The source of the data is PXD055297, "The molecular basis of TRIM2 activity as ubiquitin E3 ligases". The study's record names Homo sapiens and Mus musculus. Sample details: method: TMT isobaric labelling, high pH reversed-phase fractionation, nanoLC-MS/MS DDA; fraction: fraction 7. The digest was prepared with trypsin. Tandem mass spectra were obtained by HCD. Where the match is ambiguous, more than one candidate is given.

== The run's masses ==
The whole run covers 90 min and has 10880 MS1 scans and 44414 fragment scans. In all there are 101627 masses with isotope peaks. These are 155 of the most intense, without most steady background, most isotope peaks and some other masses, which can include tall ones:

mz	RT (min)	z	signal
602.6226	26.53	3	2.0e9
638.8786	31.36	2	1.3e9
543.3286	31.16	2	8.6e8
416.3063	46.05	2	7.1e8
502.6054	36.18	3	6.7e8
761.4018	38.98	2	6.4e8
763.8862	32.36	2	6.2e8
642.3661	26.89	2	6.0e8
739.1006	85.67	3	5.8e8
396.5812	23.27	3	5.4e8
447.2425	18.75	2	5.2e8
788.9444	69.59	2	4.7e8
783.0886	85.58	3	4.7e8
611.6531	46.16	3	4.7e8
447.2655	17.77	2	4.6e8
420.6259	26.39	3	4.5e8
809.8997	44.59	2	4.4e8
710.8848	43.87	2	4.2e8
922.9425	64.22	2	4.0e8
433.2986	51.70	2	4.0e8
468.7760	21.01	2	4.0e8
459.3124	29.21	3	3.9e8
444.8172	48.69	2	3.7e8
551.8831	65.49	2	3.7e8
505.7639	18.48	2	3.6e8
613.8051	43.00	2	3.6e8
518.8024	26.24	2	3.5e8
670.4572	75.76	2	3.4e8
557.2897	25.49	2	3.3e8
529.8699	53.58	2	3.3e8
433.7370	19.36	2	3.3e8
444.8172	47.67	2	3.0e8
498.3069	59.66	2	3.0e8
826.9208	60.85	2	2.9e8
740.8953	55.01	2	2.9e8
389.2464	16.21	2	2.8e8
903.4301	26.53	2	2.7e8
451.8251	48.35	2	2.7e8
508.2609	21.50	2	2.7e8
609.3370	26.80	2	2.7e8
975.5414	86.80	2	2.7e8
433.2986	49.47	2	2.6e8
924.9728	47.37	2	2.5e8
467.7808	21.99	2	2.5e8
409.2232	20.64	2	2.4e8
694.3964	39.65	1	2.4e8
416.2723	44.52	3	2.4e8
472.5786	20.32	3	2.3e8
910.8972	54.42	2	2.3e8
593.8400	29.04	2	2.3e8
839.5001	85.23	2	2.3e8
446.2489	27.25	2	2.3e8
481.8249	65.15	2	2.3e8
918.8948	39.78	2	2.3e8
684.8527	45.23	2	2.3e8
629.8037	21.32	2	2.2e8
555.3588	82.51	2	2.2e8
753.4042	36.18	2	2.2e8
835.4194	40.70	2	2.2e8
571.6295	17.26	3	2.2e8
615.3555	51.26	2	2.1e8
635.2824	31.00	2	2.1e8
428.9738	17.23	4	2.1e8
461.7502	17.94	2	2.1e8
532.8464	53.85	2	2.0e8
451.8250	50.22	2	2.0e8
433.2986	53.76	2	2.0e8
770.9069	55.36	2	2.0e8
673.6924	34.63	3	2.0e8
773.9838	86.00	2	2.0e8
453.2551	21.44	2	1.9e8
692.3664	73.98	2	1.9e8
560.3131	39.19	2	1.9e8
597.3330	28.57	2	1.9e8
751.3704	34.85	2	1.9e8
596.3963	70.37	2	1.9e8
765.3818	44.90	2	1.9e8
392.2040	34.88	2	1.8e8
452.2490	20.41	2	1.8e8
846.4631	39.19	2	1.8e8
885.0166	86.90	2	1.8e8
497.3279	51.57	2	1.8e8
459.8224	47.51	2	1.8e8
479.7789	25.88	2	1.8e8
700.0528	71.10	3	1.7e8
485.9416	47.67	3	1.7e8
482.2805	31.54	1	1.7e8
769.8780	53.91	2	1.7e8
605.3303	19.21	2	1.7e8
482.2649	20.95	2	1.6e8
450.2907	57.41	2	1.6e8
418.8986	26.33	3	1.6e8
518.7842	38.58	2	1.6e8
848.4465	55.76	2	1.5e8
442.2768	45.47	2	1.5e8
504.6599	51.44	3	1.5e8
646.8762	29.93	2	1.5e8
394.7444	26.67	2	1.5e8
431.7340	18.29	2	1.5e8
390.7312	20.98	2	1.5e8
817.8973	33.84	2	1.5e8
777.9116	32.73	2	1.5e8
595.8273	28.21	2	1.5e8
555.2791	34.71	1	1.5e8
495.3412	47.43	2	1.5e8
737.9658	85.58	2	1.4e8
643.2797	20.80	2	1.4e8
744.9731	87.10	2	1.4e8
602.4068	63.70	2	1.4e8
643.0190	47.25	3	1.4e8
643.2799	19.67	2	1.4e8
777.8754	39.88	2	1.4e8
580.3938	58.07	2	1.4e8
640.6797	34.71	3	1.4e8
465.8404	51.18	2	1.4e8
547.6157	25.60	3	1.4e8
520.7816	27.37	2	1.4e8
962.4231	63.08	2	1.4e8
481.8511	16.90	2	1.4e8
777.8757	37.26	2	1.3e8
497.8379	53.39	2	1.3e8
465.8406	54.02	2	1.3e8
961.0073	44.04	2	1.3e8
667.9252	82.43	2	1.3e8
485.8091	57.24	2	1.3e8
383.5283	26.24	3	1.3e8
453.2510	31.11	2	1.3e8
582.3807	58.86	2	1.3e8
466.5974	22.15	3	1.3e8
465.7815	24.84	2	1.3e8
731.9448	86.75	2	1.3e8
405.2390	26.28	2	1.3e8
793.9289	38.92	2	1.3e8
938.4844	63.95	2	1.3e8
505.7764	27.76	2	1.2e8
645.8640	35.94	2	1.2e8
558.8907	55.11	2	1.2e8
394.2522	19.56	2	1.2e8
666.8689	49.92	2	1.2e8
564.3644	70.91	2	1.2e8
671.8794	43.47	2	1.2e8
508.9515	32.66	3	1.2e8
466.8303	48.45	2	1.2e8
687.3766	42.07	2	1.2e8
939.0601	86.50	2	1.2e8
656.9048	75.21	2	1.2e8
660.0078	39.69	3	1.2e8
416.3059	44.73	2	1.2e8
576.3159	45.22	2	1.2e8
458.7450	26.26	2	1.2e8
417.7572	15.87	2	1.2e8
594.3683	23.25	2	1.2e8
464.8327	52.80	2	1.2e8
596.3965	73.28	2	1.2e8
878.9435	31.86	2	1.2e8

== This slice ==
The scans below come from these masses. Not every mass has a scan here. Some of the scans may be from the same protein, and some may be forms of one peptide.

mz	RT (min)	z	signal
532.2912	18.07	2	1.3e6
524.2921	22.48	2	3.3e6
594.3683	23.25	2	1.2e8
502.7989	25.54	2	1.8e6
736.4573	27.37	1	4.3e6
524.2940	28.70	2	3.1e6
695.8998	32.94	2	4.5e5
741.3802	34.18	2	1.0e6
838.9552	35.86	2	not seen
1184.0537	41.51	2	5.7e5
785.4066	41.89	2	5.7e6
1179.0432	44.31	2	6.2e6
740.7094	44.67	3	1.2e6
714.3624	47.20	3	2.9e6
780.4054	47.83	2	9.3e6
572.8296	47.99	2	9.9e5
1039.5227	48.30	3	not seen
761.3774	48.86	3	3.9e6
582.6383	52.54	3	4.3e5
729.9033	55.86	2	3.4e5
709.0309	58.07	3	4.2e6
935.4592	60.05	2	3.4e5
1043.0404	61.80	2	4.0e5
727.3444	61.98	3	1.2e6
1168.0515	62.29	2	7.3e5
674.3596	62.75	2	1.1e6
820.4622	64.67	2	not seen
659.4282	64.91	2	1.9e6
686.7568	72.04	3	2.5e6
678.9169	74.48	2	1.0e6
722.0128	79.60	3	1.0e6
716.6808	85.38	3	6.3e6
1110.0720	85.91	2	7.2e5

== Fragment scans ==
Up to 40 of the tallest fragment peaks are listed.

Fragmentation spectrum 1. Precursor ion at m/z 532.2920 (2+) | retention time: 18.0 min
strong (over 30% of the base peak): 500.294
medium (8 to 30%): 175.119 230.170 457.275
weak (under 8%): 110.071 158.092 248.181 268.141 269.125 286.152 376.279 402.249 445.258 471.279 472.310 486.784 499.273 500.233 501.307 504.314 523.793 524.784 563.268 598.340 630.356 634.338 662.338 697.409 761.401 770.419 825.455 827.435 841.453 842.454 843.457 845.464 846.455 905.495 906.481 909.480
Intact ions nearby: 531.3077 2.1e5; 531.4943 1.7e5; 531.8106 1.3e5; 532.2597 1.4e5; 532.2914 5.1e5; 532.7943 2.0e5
Sequences that fit: {"(+229.16)-GM(+15.99)EVVQR": "fairly high, 90%"}
Protein: Peptidylprolyl isomerase domain and WD repeat-containing protein 1 (Ppwd1, Q8CEC6)
Labelled peaks: 158.09 -> y1-NH3; 175.12 -> y1; 230.17 -> intact tag; 286.15 -> y2-NH3; 402.25 -> y3; 499.27 -> b3-CH4SO; 500.29 -> p-CH4SO++; 563.27 -> b3; 598.34 -> b4-CH4SO; 630.36 -> y5; 662.34 -> b4; 697.41 -> b5-CH4SO; 761.40 -> b5

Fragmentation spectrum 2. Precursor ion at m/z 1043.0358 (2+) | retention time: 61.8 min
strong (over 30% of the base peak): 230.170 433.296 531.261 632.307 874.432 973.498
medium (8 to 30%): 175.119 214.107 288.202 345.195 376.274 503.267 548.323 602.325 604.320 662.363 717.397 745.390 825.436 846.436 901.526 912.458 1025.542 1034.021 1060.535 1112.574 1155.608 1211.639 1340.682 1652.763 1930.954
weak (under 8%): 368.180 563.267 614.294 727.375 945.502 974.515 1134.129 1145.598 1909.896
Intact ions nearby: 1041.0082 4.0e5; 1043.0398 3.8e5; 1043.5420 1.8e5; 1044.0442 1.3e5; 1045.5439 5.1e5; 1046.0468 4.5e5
Sequences that fit: {"(+229.16)-DGETLEVSISYNDGK(+229.16)": "high, 99%"}
Protein: Anthrax toxin receptor 2 (Antxr2, Q6DFX2)
Labelled peaks: 230.17 -> intact tag; 345.20 -> b1; 376.27 -> y1; 433.30 -> y2; 503.27 -> a3; 531.26 -> b3; 548.32 -> y3; 614.29 -> b4-H2O; 632.31 -> b4; 662.36 -> y4; 717.40 -> a5; 727.38 -> b5-H2O; 745.39 -> b5; 825.44 -> y5; 846.44 -> a6; 874.43 -> b6; 912.46 -> y6; 945.50 -> a7; 973.50 -> b7; 1025.54 -> y7; 1034.02 -> p-H2O++; 1060.54 -> b8; 1112.57 -> y8; 1155.61 -> b9-H2O; 1211.64 -> y9; 1340.68 -> y10; 1652.76 -> b13

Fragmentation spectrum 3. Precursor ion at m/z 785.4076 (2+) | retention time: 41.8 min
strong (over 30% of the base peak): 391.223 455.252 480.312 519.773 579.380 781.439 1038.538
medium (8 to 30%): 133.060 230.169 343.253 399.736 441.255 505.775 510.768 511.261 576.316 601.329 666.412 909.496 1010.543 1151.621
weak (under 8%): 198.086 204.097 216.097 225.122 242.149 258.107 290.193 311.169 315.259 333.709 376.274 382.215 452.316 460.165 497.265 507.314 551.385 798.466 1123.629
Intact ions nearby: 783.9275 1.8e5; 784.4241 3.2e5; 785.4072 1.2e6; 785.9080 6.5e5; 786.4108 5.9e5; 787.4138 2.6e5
Sequences that fit: {"(+229.16)-IHVSDQELQSAN": "high, 99%"}
Protein: Ubiquitin-like modifier-activating enzyme 1 (Uba1, Q02053)
Labelled peaks: 133.06 -> y1; 198.09 -> int. QS-H2O; 204.10 -> y2; 216.10 -> int. QS; 230.17 -> intact tag; 242.15 -> int. LQ; 258.11 -> int. QE; 315.26 -> a1; 343.25 -> b1; 452.32 -> a2; 455.25 -> b6++; 460.17 -> int. SDQE; 480.31 -> b2; 510.77 -> b7-H2O++; 511.26 -> b7-NH3++; 519.77 -> b7++; 551.39 -> a3; 576.32 -> b8++; 579.38 -> b3; 666.41 -> b4; 781.44 -> b5; 909.50 -> b6; 1010.54 -> a7; 1038.54 -> b7; 1123.63 -> a8; 1151.62 -> b8

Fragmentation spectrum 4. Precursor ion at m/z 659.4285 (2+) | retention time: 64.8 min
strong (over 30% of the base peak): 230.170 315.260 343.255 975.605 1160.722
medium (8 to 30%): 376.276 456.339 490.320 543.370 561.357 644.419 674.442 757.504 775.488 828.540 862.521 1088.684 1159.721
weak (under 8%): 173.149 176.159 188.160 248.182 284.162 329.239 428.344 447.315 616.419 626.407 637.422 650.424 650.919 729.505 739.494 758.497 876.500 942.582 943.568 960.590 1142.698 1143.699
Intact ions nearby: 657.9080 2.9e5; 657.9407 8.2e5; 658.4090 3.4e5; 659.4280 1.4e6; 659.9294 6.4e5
Sequences that fit: {"(+229.16)-IISTLANK(+229.16)": "high, 99%"}
Protein: FSD1-like protein (Fsd1l, Q8BYN5)
Labelled peaks: 230.17 -> intact tag; 315.26 -> a1; 343.26 -> b1; 376.28 -> y1; 428.34 -> a2; 456.34 -> b2; 490.32 -> y2; 543.37 -> b3; 561.36 -> y3; 616.42 -> a4; 626.41 -> b4-H2O; 644.42 -> b4; 650.42 -> p-H2O++; 650.92 -> p-NH3++; 674.44 -> y4; 729.51 -> a5; 739.49 -> b5-H2O; 757.50 -> b5; 775.49 -> y5; 828.54 -> b6; 862.52 -> y6; 942.58 -> b7; 975.61 -> y7

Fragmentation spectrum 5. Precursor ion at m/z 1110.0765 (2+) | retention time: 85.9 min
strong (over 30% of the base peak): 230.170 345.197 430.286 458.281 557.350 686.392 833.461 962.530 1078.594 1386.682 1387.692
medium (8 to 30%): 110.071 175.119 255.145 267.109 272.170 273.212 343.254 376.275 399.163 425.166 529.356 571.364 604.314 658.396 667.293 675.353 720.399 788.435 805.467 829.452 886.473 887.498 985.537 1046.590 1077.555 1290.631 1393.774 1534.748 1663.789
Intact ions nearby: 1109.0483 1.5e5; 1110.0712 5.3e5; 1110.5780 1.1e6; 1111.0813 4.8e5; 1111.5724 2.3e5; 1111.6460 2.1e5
Sequences that fit: {"(+229.16)-DLVEFPPDDIEVVYSPR": "high, 99%"}
Protein: Dedicator of cytokinesis protein 7 (Dock7, Q8R1A4)
Labelled peaks: 175.12 -> y1; 230.17 -> intact tag; 255.15 -> y2-NH3; 272.17 -> y2; 345.20 -> b1; 425.17 -> int. PPDD; 430.29 -> a2; 458.28 -> b2; 529.36 -> a3; 557.35 -> b3; 604.31 -> y5-NH3; 658.40 -> a4; 667.29 -> int. PPDDIE; 686.39 -> b4; 720.40 -> y6; 805.47 -> a5; 833.46 -> b5; 962.53 -> y8; 1077.56 -> y9; 1386.68 -> y12

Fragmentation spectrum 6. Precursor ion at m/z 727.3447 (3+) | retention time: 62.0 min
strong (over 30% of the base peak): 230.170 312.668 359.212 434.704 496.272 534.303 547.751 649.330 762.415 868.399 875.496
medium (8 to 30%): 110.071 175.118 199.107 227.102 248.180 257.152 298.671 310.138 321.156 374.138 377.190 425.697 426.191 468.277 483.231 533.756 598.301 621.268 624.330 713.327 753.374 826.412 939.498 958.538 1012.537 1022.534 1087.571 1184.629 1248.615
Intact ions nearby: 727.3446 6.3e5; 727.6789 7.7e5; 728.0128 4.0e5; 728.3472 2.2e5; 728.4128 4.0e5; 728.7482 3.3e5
Sequences that fit: {"(+229.16)-EHQEDPEM(+15.99)LIDLM(+15.99)YR": "high, 99%"}
Protein: Dedicator of cytokinesis protein 7 (Dock7, Q8R1A4) (or a close relative)
Labelled peaks: 110.07 -> immonium H; 175.12 -> y1; 199.11 -> int. PE-CO; 227.10 -> int. PE; 230.17 -> intact tag; 312.67 -> b3++; 321.16 -> y2-NH3; 359.21 -> b1; 374.14 -> int. PEM(+15.99); 377.19 -> b4++; 425.70 -> b5-H2O++; 426.19 -> b5-NH3++; 434.70 -> b5++; 468.28 -> a2; 483.23 -> b6++; 496.27 -> b2; 534.30 -> y4-CH4SO; 547.75 -> b7++; 598.30 -> y4; 621.27 -> b8++; 624.33 -> b3; 649.33 -> y5-CH4SO; 713.33 -> y5; 753.37 -> b4; 762.42 -> y6-CH4SO; 826.41 -> y6; 868.40 -> b5; 875.50 -> y7-CH4SO; 939.50 -> y7; 1022.53 -> y8-CH4SO

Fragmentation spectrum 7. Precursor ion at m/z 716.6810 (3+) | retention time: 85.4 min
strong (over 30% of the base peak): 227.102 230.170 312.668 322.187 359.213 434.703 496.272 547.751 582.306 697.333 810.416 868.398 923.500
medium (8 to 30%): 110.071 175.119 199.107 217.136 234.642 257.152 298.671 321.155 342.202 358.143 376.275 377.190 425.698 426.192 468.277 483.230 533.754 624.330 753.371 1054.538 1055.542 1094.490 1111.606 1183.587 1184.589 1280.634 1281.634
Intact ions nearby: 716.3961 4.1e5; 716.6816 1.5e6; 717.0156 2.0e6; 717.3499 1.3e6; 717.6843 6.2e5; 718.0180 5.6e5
Against scan 6, the neutral mass is about 31.99 Da lighter. The peaks in common include that scan's b3++, b4, b4++, b5, b5++, b6++, b7++ and y1.
Sequences that fit: {"(+229.16)-EHQEDPEMLIDLMYR": "high, 99%"}
Protein: Dedicator of cytokinesis protein 7 (Dock7, Q8R1A4) (or a close relative)
Labelled peaks: 110.07 -> immonium H; 175.12 -> y1; 199.11 -> int. PE-CO; 227.10 -> int. PE; 230.17 -> intact tag; 312.67 -> b3++; 321.16 -> y2-NH3; 342.20 -> int. LID; 358.14 -> int. PEM; 359.21 -> b1; 377.19 -> b4++; 425.70 -> b5-H2O++; 426.19 -> b5-NH3++; 434.70 -> b5++; 468.28 -> a2; 483.23 -> b6++; 496.27 -> b2; 547.75 -> b7++; 582.31 -> y4; 624.33 -> b3; 697.33 -> y5; 753.37 -> b4; 810.42 -> y6; 868.40 -> b5; 923.50 -> y7; 1054.54 -> y8; 1055.54 -> y8 isotope; 1094.49 -> b7; 1183.59 -> y9; 1184.59 -> y9 isotope; 1280.63 -> y10; 1281.63 -> y10 isotope

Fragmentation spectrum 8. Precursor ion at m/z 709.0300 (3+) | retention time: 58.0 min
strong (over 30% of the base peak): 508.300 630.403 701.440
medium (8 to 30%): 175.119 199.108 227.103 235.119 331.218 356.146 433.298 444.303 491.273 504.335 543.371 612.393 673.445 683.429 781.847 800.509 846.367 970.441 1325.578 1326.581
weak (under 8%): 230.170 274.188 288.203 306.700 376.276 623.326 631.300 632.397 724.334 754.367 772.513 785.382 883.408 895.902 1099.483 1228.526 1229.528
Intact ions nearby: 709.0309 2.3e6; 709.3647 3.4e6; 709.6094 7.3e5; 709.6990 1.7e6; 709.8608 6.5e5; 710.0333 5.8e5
Sequences that fit: {"(+229.16)-TLVSAVPEESEMDPHVR": "high, 99%"}
Protein: Dedicator of cytokinesis protein 7 (Dock7, Q8R1A4)
Labelled peaks: 175.12 -> y1; 199.11 -> int. PE-CO; 227.10 -> int. PE; 230.17 -> intact tag; 235.12 -> int. PH; 274.19 -> y2; 331.22 -> b1; 356.15 -> int. PEE; 444.30 -> b2; 491.27 -> y4-NH3; 508.30 -> y4; 543.37 -> b3; 612.39 -> b4-H2O; 623.33 -> y5; 630.40 -> b4; 673.45 -> a5; 683.43 -> b5-H2O; 701.44 -> b5; 754.37 -> y6; 772.51 -> a6; 800.51 -> b6; 883.41 -> y7; 970.44 -> y8; 1099.48 -> y9; 1228.53 -> y10; 1229.53 -> y10 isotope; 1325.58 -> y11; 1326.58 -> y11 isotope

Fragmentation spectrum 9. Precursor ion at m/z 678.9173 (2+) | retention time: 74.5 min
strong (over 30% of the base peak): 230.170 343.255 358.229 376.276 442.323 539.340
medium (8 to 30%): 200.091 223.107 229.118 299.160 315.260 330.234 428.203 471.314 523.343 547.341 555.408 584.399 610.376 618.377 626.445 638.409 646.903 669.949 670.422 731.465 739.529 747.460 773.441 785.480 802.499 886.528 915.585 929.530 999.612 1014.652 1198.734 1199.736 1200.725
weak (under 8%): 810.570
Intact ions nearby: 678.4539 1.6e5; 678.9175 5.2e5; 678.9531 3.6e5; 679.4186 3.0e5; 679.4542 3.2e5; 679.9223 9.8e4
Sequences that fit: {"(+229.16)-QLLYSFK(+229.16)": "high, 99%"}
Protein: FSD1-like protein (Fsd1l, Q8BYN5)
Labelled peaks: 230.17 -> intact tag; 330.23 -> a1; 358.23 -> b1; 376.28 -> y1; 471.31 -> b2; 523.34 -> y2; 584.40 -> b3; 610.38 -> y3; 747.46 -> b4; 773.44 -> y4; 886.53 -> y5; 999.61 -> y6

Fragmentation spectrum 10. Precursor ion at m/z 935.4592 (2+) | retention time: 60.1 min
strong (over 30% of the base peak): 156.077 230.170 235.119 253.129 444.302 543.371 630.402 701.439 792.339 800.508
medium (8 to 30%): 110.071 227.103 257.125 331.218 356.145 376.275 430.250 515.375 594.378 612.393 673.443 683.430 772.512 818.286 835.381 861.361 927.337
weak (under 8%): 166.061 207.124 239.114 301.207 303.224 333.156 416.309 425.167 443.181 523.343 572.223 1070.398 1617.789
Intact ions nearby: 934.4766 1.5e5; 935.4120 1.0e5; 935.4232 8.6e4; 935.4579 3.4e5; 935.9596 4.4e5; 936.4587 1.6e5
Relative to scan 8, the neutral mass is about 255.16 Da lighter. The peaks in common include that scan's b1, b2, b3, b4, b5 and b6. Shifted by that mass: that scan's y4 to 253.13 (y2 here).
Sequences that fit: {"(+229.16)-TLVSAVPEESEMDPH": "high, 99%"}
Protein: Dedicator of cytokinesis protein 7 (Dock7, Q8R1A4)
Labelled peaks: 110.07 -> immonium H; 156.08 -> y1; 227.10 -> int. PE; 230.17 -> intact tag; 235.12 -> y2-H2O; 253.13 -> y2; 303.22 -> a1; 331.22 -> b1; 356.15 -> int. PEE; 416.31 -> a2; 443.18 -> int. PEES; 444.30 -> b2; 515.38 -> a3; 543.37 -> b3; 572.22 -> int. PEESE; 612.39 -> b4-H2O; 630.40 -> b4; 673.44 -> a5; 683.43 -> b5-H2O; 701.44 -> b5; 772.51 -> a6; 800.51 -> b6; 1617.79 -> b13

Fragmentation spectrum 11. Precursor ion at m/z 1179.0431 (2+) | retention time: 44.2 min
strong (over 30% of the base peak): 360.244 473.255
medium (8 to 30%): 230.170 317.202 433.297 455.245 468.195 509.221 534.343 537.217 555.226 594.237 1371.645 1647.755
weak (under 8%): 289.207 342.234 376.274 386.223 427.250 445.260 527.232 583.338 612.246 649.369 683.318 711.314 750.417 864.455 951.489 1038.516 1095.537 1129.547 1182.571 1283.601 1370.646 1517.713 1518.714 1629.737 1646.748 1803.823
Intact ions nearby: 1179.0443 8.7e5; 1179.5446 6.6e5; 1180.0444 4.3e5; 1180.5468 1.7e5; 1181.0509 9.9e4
Sequences that fit: {"(+229.16)-SC(+47.98)SGVEFSTSGSSNTDTGK(+229.16)": "fairly high, 90%"}
Protein: Non-selective voltage-gated ion channel VDAC2 (Vdac2, Q60930)
Labelled peaks: 230.17 -> intact tag; 289.21 -> a1; 317.20 -> b1; 376.27 -> y1; 433.30 -> y2; 468.20 -> b2; 527.23 -> a3; 534.34 -> y3; 537.22 -> b3-H2O; 555.23 -> b3; 594.24 -> b4-H2O; 612.25 -> b4; 649.37 -> y4; 683.32 -> a5; 711.31 -> b5; 750.42 -> y5; 864.46 -> y6; 951.49 -> y7; 1038.52 -> y8; 1095.54 -> y9; 1182.57 -> y10; 1283.60 -> y11; 1370.65 -> y12; 1371.65 -> y12 isotope; 1517.71 -> y13; 1518.71 -> y13 isotope; 1629.74 -> y14-NH3; 1646.75 -> y14

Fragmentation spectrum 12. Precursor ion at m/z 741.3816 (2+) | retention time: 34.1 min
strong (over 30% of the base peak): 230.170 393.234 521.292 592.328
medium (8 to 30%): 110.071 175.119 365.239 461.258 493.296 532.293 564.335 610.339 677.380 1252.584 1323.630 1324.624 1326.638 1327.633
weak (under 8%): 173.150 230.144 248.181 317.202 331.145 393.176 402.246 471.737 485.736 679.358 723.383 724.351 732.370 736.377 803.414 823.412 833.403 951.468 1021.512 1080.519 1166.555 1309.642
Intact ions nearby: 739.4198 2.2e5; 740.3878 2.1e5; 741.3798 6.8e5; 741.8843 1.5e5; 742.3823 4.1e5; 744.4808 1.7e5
Sequences that fit: {"(+229.16)-SGSAFGSQENLR": "fairly high, 90%"}
Protein: Dedicator of cytokinesis protein 7 (Dock7, Q8R1A4)
Labelled peaks: 175.12 -> y1; 230.17 -> intact tag; 317.20 -> b1; 402.25 -> y3; 461.26 -> b3; 532.29 -> b4; 679.36 -> b5; 732.37 -> p-H2O++; 736.38 -> b6; 803.41 -> y7; 823.41 -> b7; 951.47 -> b8; 1021.51 -> y9; 1080.52 -> b9

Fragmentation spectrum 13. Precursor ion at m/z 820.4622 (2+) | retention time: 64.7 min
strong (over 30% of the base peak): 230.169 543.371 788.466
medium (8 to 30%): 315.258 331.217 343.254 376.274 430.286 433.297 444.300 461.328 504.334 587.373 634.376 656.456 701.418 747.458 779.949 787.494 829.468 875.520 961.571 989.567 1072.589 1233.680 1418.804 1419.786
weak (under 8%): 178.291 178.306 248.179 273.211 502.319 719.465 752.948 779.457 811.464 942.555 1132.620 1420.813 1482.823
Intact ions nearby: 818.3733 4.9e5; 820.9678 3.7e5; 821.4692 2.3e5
Sequences that fit: {"(+229.16)-LTW(+3.99)LQNM(+15.99)AGK(+229.16)": "fairly high, 90%"}
Protein: Dedicator of cytokinesis protein 7 (Dock7, Q8R1A4) (or a close relative)
Labelled peaks: 230.17 -> intact tag; 315.26 -> a1; 343.25 -> b1; 376.27 -> y1; 433.30 -> y2; 444.30 -> b2; 504.33 -> y3; 587.37 -> y4-CH4SO; 634.38 -> b3; 701.42 -> y5-CH4SO; 719.47 -> a4; 747.46 -> b4; 788.47 -> p-CH4SO++; 811.46 -> p-H2O++; 829.47 -> y6-CH4SO; 875.52 -> b5; 942.56 -> y7-CH4SO; 961.57 -> a6; 989.57 -> b6; 1233.68 -> y9-CH4SO

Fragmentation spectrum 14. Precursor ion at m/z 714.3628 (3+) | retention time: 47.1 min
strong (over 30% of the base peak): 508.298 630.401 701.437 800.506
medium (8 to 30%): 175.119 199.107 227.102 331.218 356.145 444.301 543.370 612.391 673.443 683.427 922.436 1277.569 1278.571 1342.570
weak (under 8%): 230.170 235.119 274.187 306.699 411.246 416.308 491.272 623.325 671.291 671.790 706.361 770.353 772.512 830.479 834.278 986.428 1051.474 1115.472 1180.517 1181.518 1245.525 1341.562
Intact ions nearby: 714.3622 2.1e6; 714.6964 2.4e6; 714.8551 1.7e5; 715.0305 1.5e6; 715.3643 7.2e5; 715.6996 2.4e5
Compared with scan 8, the neutral mass is about 16.00 Da heavier. Shared peaks include that scan's b3, b4, b5, b6, y1, y2, y4 and y5. Moved by the same mass: that scan's y6 to 770.35, y8 to 986.43, y9 to 1115.47, y11 to 1341.56.
Sequences that fit: {"(+229.16)-TLVSAVPEESEM(+15.99)DPHVR": "high, 99%"}
Protein: Dedicator of cytokinesis protein 7 (Dock7, Q8R1A4)
Labelled peaks: 175.12 -> y1; 199.11 -> int. PE-CO; 227.10 -> int. PE; 230.17 -> intact tag; 235.12 -> int. PH; 274.19 -> y2; 331.22 -> b1; 356.15 -> int. PEE; 411.25 -> y3; 416.31 -> a2; 444.30 -> b2; 491.27 -> y4-NH3; 508.30 -> y4; 543.37 -> b3; 612.39 -> b4-H2O; 623.33 -> y5; 630.40 -> b4; 671.29 -> y11++; 671.79 -> y11++ isotope; 673.44 -> a5; 683.43 -> b5-H2O; 701.44 -> b5; 706.36 -> y6-CH4SO; 770.35 -> y6; 772.51 -> a6; 800.51 -> b6; 922.44 -> y8-CH4SO; 986.43 -> y8; 1051.47 -> y9-CH4SO; 1115.47 -> y9; 1180.52 -> y10-CH4SO; 1181.52 -> y10-CH4SO isotope; 1277.57 -> y11-CH4SO; 1278.57 -> y11-CH4SO isotope; 1341.56 -> y11; 1342.57 -> y11 isotope

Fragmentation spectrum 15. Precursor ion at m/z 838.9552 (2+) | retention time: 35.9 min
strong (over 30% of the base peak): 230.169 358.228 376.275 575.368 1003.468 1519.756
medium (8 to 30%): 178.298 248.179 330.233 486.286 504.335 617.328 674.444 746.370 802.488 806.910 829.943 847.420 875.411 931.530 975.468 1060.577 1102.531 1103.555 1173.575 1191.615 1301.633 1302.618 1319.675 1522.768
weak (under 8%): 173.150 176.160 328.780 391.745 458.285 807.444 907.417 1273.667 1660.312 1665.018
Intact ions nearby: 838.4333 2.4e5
Sequences that fit: {"(+229.16)-QQMEEQVAQK(+229.16)": "high, 99%"}
Protein: Switch-associated protein 70 (Swap70, Q6A028)
Labelled peaks: 230.17 -> intact tag; 330.23 -> a1; 358.23 -> b1; 376.28 -> y1; 458.29 -> a2; 486.29 -> b2; 504.34 -> y2; 575.37 -> y3; 617.33 -> b3; 674.44 -> y4; 746.37 -> b4; 802.49 -> y5; 829.94 -> p-H2O++; 847.42 -> a5; 875.41 -> b5; 931.53 -> y6; 975.47 -> a6; 1003.47 -> b6; 1060.58 -> y7; 1102.53 -> b7; 1173.58 -> b8; 1191.62 -> y8; 1301.63 -> b9; 1319.68 -> y9

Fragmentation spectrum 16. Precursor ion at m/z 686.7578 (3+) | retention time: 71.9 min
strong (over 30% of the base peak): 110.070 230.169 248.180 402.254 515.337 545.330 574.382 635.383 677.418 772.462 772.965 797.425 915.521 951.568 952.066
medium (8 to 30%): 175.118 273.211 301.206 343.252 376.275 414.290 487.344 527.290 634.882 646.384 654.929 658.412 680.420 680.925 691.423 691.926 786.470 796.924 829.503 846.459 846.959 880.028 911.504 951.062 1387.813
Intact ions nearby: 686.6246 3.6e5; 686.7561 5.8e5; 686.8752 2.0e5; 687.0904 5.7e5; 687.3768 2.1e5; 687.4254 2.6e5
Sequences that fit: {"(+229.16)-ATLPSPDK(+229.16)LPGFK(+229.16)": "high, 99%"}
Protein: Ubiquitin-like modifier-activating enzyme 1 (Uba1, Q02053)
Labelled peaks: 230.17 -> intact tag; 273.21 -> a1; 301.21 -> b1; 376.28 -> y1; 402.25 -> b2; 487.34 -> a3; 515.34 -> b3; 574.38 -> y6++; 634.88 -> b8++; 635.38 -> b8++ isotope; 677.42 -> y4; 680.42 -> y8++; 680.93 -> y8++ isotope; 691.42 -> b9++; 691.93 -> b9++ isotope; 772.46 -> y10++; 772.97 -> y10++ isotope; 911.50 -> b7

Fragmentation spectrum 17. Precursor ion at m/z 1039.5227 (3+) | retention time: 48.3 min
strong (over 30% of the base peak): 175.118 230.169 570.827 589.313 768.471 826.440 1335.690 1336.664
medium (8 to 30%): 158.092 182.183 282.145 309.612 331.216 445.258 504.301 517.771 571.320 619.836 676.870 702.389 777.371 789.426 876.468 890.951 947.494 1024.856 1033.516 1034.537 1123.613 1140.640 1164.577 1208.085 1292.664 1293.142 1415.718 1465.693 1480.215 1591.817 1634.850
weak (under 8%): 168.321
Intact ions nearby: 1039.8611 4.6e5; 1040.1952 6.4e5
Sequences that fit: {"(+229.16)-TNSGISSASGGSTEPTTPDSERPAQALLR": "high, 99%"}
Protein: Ral GTPase-activating protein subunit beta (Ralgapb, Q8BQZ4)
Labelled peaks: 158.09 -> y1-NH3; 175.12 -> y1; 230.17 -> intact tag; 331.22 -> b1; 445.26 -> b2; 504.30 -> a3; 570.83 -> y10++; 589.31 -> b4; 619.84 -> y11-NH3++; 676.87 -> y12++; 702.39 -> b5; 768.47 -> y7; 789.43 -> b6; 826.44 -> y15++; 876.47 -> b7; 890.95 -> y16++; 947.49 -> b8; 1033.52 -> p-H2O+++; 1034.54 -> b9; 1123.61 -> y10-NH3; 1140.64 -> y10; 1164.58 -> y23++; 1208.09 -> y24++; 1293.14 -> y26++; 1335.69 -> y12-NH3; 1336.66 -> b13; 1465.69 -> b14; 1634.85 -> y15-NH3

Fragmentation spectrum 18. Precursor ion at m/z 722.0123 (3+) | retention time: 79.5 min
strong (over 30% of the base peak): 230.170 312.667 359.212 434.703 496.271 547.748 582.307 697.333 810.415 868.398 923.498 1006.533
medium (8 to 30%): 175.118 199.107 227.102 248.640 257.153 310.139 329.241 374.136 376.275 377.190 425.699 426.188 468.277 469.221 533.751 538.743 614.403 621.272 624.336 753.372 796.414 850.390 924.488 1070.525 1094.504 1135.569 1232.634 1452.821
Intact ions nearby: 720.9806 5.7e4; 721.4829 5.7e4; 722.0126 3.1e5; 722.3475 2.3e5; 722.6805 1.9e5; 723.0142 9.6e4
Against scan 6, this peptide measures about 16.00 Da lighter. Shared peaks include that scan's b3++, b4, b4++, b5, b5++, b7++, b8++ and y1. Shifted by that mass: scan 6's y4 to 582.31, y5 to 697.33, y6 to 810.42, y7 to 923.50.
Sequences that fit: {"(+229.16)-EHQEDPEM(+15.99)LIDLMYR": "high, 99%"}
Protein: Dedicator of cytokinesis protein 7 (Dock7, Q8R1A4) (or a close relative)
Labelled peaks: 175.12 -> y1; 199.11 -> int. PE-CO; 227.10 -> int. PE; 230.17 -> intact tag; 248.64 -> b2++; 312.67 -> b3++; 359.21 -> b1; 374.14 -> int. PEM(+15.99); 377.19 -> b4++; 425.70 -> b5-H2O++; 426.19 -> b5-NH3++; 434.70 -> b5++; 468.28 -> a2; 469.22 -> y3; 496.27 -> b2; 538.74 -> b7-H2O++; 547.75 -> b7++; 582.31 -> y4; 621.27 -> b8++; 697.33 -> y5; 753.37 -> b4; 810.42 -> y6; 850.39 -> b5-H2O; 868.40 -> b5; 923.50 -> y7; 1006.53 -> y8-CH4SO; 1070.53 -> y8; 1094.50 -> b7; 1232.63 -> y10-CH4SO

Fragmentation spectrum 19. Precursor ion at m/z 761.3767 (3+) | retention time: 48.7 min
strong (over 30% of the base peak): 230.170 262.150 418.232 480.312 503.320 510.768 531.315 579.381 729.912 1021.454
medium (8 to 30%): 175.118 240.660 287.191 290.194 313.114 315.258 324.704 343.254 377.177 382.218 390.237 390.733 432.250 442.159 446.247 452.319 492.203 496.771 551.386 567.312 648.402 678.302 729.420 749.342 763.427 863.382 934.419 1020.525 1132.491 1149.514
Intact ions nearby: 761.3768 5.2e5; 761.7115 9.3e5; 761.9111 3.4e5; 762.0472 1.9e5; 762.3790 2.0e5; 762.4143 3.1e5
Against scan 3, the neutral mass is about 712.31 Da heavier. Recurring here: scan 3's b1, b2 and b3.
Sequences that fit: {"(+229.16)-IHVS(-18.01)DQELQSANASVDDSR": "fairly high, 90%"}
Protein: Ubiquitin-like modifier-activating enzyme 1 (Uba1, Q02053)
Labelled peaks: 175.12 -> y1; 230.17 -> intact tag; 240.66 -> b2++; 262.15 -> y2; 290.19 -> b3++; 313.11 -> int. S(-18.01)DQ; 315.26 -> a1; 324.70 -> b4++; 343.25 -> b1; 377.18 -> y3; 382.22 -> b5++; 442.16 -> int. S(-18.01)DQE; 446.25 -> b6++; 452.32 -> a2; 480.31 -> b2; 492.20 -> y4; 510.77 -> b7++; 551.39 -> a3; 567.31 -> b8++; 579.38 -> b3; 648.40 -> b4; 678.30 -> y6; 749.34 -> y7; 763.43 -> b5; 863.38 -> y8; 934.42 -> y9; 1020.53 -> b7; 1021.45 -> y10; 1132.49 -> y11-NH3; 1149.51 -> y11

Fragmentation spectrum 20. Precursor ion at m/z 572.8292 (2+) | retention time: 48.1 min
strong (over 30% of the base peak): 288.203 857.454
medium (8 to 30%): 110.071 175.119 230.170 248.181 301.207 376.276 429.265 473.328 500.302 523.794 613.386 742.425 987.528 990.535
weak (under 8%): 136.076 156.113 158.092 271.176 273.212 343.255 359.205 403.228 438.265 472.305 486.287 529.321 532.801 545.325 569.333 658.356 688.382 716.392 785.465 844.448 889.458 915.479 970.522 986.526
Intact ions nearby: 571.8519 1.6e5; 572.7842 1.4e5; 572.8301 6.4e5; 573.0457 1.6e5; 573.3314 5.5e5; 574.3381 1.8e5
Sequences that fit: {"(+229.16)-QAALEDLR": "fairly high, 85%", "(+229.16)-AQALEDLR": "very low, 10%"}
The peaks leave doubt about the order of one residue pair.
Protein: Family with sequence similarity 184, member A (Fam184a, E9PW83)
Labelled peaks, assuming the first: 158.09 -> y1-NH3; 175.12 -> y1; 230.17 -> intact tag; 271.18 -> y2-NH3; 288.20 -> y2; 403.23 -> y3; 429.27 -> b2; 472.31 -> a3; 500.30 -> b3; 613.39 -> b4; 716.39 -> y6; 742.43 -> b5; 857.45 -> b6

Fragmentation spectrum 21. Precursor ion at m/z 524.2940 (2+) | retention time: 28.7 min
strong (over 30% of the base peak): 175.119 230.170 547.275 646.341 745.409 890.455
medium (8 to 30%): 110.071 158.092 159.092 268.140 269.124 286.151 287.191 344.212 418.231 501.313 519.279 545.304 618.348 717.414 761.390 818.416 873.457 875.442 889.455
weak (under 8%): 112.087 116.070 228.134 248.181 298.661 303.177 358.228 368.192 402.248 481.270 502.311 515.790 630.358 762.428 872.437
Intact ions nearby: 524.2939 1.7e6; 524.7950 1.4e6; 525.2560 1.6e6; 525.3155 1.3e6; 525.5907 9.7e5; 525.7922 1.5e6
Against scan 1, the neutral mass is about 16.00 Da lighter. Shared peaks include that scan's y1, y3 and y5. Moved by the same mass: scan 1's b3 to 547.28, b4 to 646.34, b5 to 745.41.
Sequences that fit: {"(+229.16)-GMEVVQR": "high, 99%"}
Protein: Peptidylprolyl isomerase domain and WD repeat-containing protein 1 (Ppwd1, Q8CEC6)
Labelled peaks: 112.09 -> immonium R-NH3; 158.09 -> y1-NH3; 175.12 -> y1; 228.13 -> int. VQ; 230.17 -> intact tag; 286.15 -> y2-NH3; 287.19 -> b1; 303.18 -> y2; 402.25 -> y3; 418.23 -> b2; 501.31 -> y4; 519.28 -> a3; 547.28 -> b3; 618.35 -> a4; 630.36 -> y5; 646.34 -> b4; 717.41 -> a5; 745.41 -> b5; 761.39 -> y6

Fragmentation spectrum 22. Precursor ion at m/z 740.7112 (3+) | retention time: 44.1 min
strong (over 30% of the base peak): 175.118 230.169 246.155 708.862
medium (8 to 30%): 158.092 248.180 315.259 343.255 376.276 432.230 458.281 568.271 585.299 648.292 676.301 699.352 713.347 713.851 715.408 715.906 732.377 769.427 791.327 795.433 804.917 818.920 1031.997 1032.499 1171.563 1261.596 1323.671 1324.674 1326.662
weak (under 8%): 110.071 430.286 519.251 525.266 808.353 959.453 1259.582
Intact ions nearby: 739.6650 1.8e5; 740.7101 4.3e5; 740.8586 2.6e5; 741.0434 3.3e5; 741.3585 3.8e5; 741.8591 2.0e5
Sequences that fit: unassigned

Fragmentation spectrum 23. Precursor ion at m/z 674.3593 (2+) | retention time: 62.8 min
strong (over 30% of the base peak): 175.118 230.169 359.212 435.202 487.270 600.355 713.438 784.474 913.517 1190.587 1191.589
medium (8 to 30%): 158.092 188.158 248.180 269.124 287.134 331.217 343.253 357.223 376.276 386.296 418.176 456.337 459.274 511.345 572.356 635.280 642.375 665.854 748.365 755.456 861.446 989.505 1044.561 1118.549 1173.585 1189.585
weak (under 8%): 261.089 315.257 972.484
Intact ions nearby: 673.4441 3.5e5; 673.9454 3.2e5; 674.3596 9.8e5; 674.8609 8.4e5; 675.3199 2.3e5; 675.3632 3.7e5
Sequences that fit: {"(+229.16)-EQLLAEMER": "high, 99%"}
Protein: Liprin-alpha-3 (Ppfia3, P60469)
Labelled peaks: 158.09 -> y1-NH3; 175.12 -> y1; 230.17 -> intact tag; 261.09 -> int. EM; 287.13 -> y2-NH3; 331.22 -> a1; 359.21 -> b1; 418.18 -> y3-NH3; 435.20 -> y3; 459.27 -> a2; 487.27 -> b2; 572.36 -> a3; 600.36 -> b3; 635.28 -> y5; 713.44 -> b4; 748.37 -> y6; 784.47 -> b5; 861.45 -> y7; 913.52 -> b6; 972.48 -> y8-NH3; 989.51 -> y8; 1044.56 -> b7

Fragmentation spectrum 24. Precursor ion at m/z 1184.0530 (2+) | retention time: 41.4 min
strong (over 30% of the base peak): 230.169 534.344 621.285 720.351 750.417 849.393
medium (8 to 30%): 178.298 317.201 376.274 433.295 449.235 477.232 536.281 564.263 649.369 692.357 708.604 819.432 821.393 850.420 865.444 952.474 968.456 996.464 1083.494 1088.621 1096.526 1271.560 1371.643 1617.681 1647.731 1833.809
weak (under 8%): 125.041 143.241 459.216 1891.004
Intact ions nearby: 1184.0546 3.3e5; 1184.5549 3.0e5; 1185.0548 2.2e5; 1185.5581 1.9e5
Compared with scan 11, the neutral mass is about 10.02 Da heavier. Shared peaks include scan 11's b1, y1, y2, y3, y4 and y5.
Sequences that fit: {"(+229.16)-SC(+57.02)SGVEFSTSGSSN(+0.98)TDTGK(+229.16)": "high, 99%"}
Protein: Non-selective voltage-gated ion channel VDAC2 (Vdac2, Q60930)
Labelled peaks: 230.17 -> intact tag; 317.20 -> b1; 376.27 -> y1; 433.30 -> y2; 449.24 -> a2; 459.22 -> b2-H2O; 477.23 -> b2; 534.34 -> y3; 564.26 -> b3; 621.29 -> b4; 649.37 -> y4; 692.36 -> a5; 720.35 -> b5; 750.42 -> y5; 849.39 -> b6; 865.44 -> y6; 952.47 -> y7; 996.46 -> b7; 1083.49 -> b8; 1096.53 -> y9; 1371.64 -> y12; 1617.68 -> b14

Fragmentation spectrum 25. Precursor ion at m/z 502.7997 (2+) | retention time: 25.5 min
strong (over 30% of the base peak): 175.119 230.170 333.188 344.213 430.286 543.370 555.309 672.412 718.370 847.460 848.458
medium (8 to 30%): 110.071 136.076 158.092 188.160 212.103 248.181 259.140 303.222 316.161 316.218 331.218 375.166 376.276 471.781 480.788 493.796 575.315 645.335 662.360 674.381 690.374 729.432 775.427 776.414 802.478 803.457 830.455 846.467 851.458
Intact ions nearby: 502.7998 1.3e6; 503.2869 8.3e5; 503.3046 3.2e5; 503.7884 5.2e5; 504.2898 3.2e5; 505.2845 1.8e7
Sequences that fit: {"(+229.16)-TVIEGTR": "high, 99%"}
Protein: DNA polymerase alpha subunit B (Pola2, P33611)
Labelled peaks: 158.09 -> y1-NH3; 175.12 -> y1; 230.17 -> intact tag; 259.14 -> y2-NH3; 303.22 -> a1; 316.16 -> y3-NH3; 331.22 -> b1; 333.19 -> y3; 430.29 -> b2; 493.80 -> p-H2O++; 543.37 -> b3; 575.32 -> y5; 672.41 -> b4; 674.38 -> y6; 729.43 -> b5

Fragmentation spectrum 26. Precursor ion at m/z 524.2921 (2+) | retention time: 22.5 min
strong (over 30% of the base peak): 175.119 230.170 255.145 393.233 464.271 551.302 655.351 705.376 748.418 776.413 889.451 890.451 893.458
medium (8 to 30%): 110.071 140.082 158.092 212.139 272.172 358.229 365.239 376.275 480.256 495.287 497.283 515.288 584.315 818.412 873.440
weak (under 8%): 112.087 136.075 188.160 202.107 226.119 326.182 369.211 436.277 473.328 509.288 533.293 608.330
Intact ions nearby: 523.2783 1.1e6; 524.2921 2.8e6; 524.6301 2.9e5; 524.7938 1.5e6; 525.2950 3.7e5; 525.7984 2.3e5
Sequences that fit: {"(+229.16)-YASPGAPR": "high, 99%"}
Protein: Alpha-N-acetylneuraminate alpha-2,8-sialyltransferase ST8SIA3 (St8sia3, Q64689)
Labelled peaks: 112.09 -> immonium R-NH3; 136.08 -> immonium Y; 158.09 -> y1-NH3; 175.12 -> y1; 226.12 -> int. PGA; 230.17 -> intact tag; 255.15 -> y2-NH3; 272.17 -> y2; 326.18 -> y3-NH3; 365.24 -> a1; 393.23 -> b1; 436.28 -> a2; 464.27 -> b2; 480.26 -> y5-NH3; 497.28 -> y5; 515.29 -> p-H2O++; 533.29 -> b3-H2O; 551.30 -> b3; 584.32 -> y6; 655.35 -> y7; 705.38 -> b5; 748.42 -> a6; 776.41 -> b6

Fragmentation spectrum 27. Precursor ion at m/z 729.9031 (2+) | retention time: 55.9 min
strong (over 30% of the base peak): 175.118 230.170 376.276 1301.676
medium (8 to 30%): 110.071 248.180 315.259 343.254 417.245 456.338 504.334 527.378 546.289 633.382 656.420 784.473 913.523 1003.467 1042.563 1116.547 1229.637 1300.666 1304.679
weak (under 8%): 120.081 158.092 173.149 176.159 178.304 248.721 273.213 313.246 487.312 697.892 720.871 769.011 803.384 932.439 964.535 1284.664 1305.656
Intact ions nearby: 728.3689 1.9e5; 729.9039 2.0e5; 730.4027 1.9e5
Sequences that fit: {"(+229.16)-LLAEQEELER": "high, 99%"}
Protein: Switch-associated protein 70 (Swap70, Q6A028)
Labelled peaks: 158.09 -> y1-NH3; 175.12 -> y1; 230.17 -> intact tag; 315.26 -> a1; 343.25 -> b1; 417.25 -> y3; 456.34 -> b2; 527.38 -> b3; 546.29 -> y4; 656.42 -> b4; 784.47 -> b5; 803.38 -> y6; 913.52 -> b6; 932.44 -> y7; 1003.47 -> y8; 1042.56 -> b7; 1116.55 -> y9; 1284.66 -> b9

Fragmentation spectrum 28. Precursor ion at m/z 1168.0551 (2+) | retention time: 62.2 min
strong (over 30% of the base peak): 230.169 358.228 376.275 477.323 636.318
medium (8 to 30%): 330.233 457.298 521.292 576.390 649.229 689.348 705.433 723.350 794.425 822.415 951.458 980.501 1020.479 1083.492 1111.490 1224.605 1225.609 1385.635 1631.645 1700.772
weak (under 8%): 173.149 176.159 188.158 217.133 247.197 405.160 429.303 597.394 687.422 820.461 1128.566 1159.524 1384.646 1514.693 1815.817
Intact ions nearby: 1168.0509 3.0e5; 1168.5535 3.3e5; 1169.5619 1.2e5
Sequences that fit: {"(+229.16)-QYDSVEC(+57.02)PFC(+57.02)DEVTK(+229.16)": "high, 99%"}
Protein: Cyclin-dependent kinase 9 (Cdk9, Q99J95)
Labelled peaks: 230.17 -> intact tag; 330.23 -> a1; 358.23 -> b1; 376.28 -> y1; 405.16 -> int. C(+57.02)PF; 477.32 -> y2; 521.29 -> b2; 576.39 -> y3; 636.32 -> b3; 649.23 -> int. PFC(+57.02)DE; 687.42 -> y4-H2O; 705.43 -> y4; 723.35 -> b4; 794.43 -> a5; 820.46 -> y5; 822.42 -> b5; 951.46 -> b6; 980.50 -> y6; 1083.49 -> a7; 1111.49 -> b7; 1224.61 -> y8; 1384.65 -> y9

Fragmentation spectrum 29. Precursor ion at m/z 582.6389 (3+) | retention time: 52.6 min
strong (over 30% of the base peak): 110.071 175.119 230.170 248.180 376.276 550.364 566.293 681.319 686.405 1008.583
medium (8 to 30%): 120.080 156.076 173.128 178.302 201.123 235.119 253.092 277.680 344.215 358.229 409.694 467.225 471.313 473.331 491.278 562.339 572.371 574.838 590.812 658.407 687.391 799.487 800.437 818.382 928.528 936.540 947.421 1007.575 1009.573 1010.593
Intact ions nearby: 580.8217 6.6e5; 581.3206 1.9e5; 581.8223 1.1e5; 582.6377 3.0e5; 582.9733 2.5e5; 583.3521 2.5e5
Sequences that fit: {"(+229.16)-QLTNLEHDVYER": "high, 99%"}
Protein: Histone deacetylase complex subunit SAP130 (Sap130, Q8BIH0)
Labelled peaks: 110.07 -> immonium H; 175.12 -> y1; 230.17 -> intact tag; 253.09 -> int. HD; 358.23 -> b1; 409.69 -> y6++; 467.23 -> y3; 471.31 -> b2; 566.29 -> y4; 590.81 -> b8++; 658.41 -> a4; 681.32 -> y5; 686.41 -> b4; 799.49 -> b5; 818.38 -> y6; 928.53 -> b6; 947.42 -> y7

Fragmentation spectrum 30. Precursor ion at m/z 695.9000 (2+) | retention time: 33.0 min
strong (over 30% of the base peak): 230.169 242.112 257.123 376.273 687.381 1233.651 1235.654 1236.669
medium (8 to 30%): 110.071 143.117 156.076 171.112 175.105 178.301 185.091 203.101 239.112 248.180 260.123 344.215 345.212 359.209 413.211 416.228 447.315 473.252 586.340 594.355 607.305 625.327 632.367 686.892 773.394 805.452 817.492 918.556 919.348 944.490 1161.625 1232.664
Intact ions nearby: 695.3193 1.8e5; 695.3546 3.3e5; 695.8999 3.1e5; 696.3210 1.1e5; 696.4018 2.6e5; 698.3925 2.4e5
Sequences that fit: {"(+229.16)-NELTEQAK(+229.16)": "high, 99%"}
Protein: Nuclear receptor coactivator 4 (Ncoa4, Q5U4H9)
Labelled peaks: 230.17 -> intact tag; 344.22 -> b1; 376.27 -> y1; 447.32 -> y2; 473.25 -> b2; 586.34 -> b3; 686.89 -> p-H2O++; 687.38 -> b4; 805.45 -> y5; 918.56 -> y6; 944.49 -> b6

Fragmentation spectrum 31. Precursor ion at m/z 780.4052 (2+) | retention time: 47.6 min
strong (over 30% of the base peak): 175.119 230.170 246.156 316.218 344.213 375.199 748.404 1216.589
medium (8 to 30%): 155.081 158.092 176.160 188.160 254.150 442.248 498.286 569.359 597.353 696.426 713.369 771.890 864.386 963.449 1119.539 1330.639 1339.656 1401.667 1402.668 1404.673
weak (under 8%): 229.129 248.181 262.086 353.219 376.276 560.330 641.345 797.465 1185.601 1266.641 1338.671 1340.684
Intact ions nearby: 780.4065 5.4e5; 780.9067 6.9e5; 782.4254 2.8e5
Sequences that fit: {"(+229.16)-NPGVVTC(+57.02)LDEAR": "high, 99%"}
Protein: Ubiquitin-like modifier-activating enzyme 1 (Uba1, Q02053)
Labelled peaks: 155.08 -> int. PG; 158.09 -> y1-NH3; 175.12 -> y1; 229.13 -> y2-NH3; 230.17 -> intact tag; 246.16 -> y2; 254.15 -> int. PGV; 262.09 -> int. TC(+57.02); 316.22 -> a1; 344.21 -> b1; 353.22 -> int. PGVV; 375.20 -> y3; 498.29 -> b3; 569.36 -> a4; 597.35 -> b4; 696.43 -> b5; 771.89 -> p-NH3++; 797.47 -> b6; 864.39 -> y7; 963.45 -> y8; 1119.54 -> y10; 1185.60 -> b9; 1216.59 -> y11

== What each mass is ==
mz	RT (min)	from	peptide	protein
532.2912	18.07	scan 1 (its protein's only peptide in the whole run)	(+229.16)-GM(+15.99)EVVQR	Ppwd1 (rests on one peptide)
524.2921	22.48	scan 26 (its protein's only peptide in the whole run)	(+229.16)-YASPGAPR	St8sia3 (rests on one peptide)
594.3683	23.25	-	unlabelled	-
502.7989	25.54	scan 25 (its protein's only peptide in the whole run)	(+229.16)-TVIEGTR	Pola2 (rests on one peptide)
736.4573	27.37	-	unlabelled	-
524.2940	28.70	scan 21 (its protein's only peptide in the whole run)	(+229.16)-GMEVVQR	Ppwd1 (rests on one peptide)
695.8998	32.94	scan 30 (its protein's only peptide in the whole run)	(+229.16)-NELTEQAK(+229.16)	Ncoa4 (rests on one peptide)
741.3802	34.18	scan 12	(+229.16)-SGSAFGSQENLR	Dock7
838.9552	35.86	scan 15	(+229.16)-QQMEEQVAQK(+229.16)	Swap70
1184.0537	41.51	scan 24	(+229.16)-SC(+57.02)SGVEFSTSGSSN(+0.98)TDTGK(+229.16)	Vdac2
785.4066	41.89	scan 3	(+229.16)-IHVSDQELQSAN	Uba1
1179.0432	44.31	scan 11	(+229.16)-SC(+47.98)SGVEFSTSGSSNTDTGK(+229.16)	Vdac2
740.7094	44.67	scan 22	unlabelled	-
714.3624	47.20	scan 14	(+229.16)-TLVSAVPEESEM(+15.99)DPHVR	Dock7
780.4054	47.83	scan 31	(+229.16)-NPGVVTC(+57.02)LDEAR	Uba1
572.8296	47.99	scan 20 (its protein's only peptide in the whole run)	(+229.16)-QAALEDLR	Fam184a (rests on one peptide)
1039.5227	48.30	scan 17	(+229.16)-TNSGISSASGGSTEPTTPDSERPAQALLR	Ralgapb
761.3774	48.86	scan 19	(+229.16)-IHVS(-18.01)DQELQSANASVDDSR	Uba1
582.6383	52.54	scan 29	(+229.16)-QLTNLEHDVYER	Sap130
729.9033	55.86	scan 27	(+229.16)-LLAEQEELER	Swap70
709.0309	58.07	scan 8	(+229.16)-TLVSAVPEESEMDPHVR	Dock7
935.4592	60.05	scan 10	(+229.16)-TLVSAVPEESEMDPH	Dock7
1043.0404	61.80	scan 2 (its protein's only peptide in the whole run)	(+229.16)-DGETLEVSISYNDGK(+229.16)	Antxr2 (rests on one peptide)
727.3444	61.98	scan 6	(+229.16)-EHQEDPEM(+15.99)LIDLM(+15.99)YR	Dock7 (or a close relative)
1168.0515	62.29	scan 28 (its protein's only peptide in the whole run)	(+229.16)-QYDSVEC(+57.02)PFC(+57.02)DEVTK(+229.16)	Cdk9 (rests on one peptide)
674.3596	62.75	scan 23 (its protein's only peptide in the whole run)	(+229.16)-EQLLAEMER	Ppfia3 (rests on one peptide)
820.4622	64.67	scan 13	(+229.16)-LTW(+3.99)LQNM(+15.99)AGK(+229.16)	Dock7 (or a close relative)
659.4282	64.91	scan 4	(+229.16)-IISTLANK(+229.16)	Fsd1l
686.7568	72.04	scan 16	(+229.16)-ATLPSPDK(+229.16)LPGFK(+229.16)	Uba1
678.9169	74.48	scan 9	(+229.16)-QLLYSFK(+229.16)	Fsd1l
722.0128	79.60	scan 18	(+229.16)-EHQEDPEM(+15.99)LIDLMYR	Dock7 (or a close relative)
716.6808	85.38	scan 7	(+229.16)-EHQEDPEMLIDLMYR	Dock7 (or a close relative)
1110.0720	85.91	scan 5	(+229.16)-DLVEFPPDDIEVVYSPR	Dock7

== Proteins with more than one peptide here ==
- Scans 3, 16, 19 and 31: 4 peptides of Ubiquitin-like modifier-activating enzyme 1 (Uba1, Q02053). These scans cover residues 228-239, 807-825 and 831-843 of its 1058 residues.
- Scans 4 and 9: 2 peptides of FSD1-like protein (Fsd1l, Q8BYN5). These scans cover residues 11-18 and 449-455 of its 507 residues.
- Scans 5, 6, 7, 8, 10, 12, 13, 14 and 18: 6 peptides of Dedicator of cytokinesis protein 7 (Dock7, Q8R1A4). These scans cover residues 78-94, 98-114, 1422-1433, 1651-1665 and 1678-1687 of its 2130 residues. 2 of the peptides could also come from a close relative.
- Scans 15 and 27: 2 peptides of Switch-associated protein 70 (Swap70, Q6A028). These scans cover residues 330-339 and 399-408 of its 585 residues.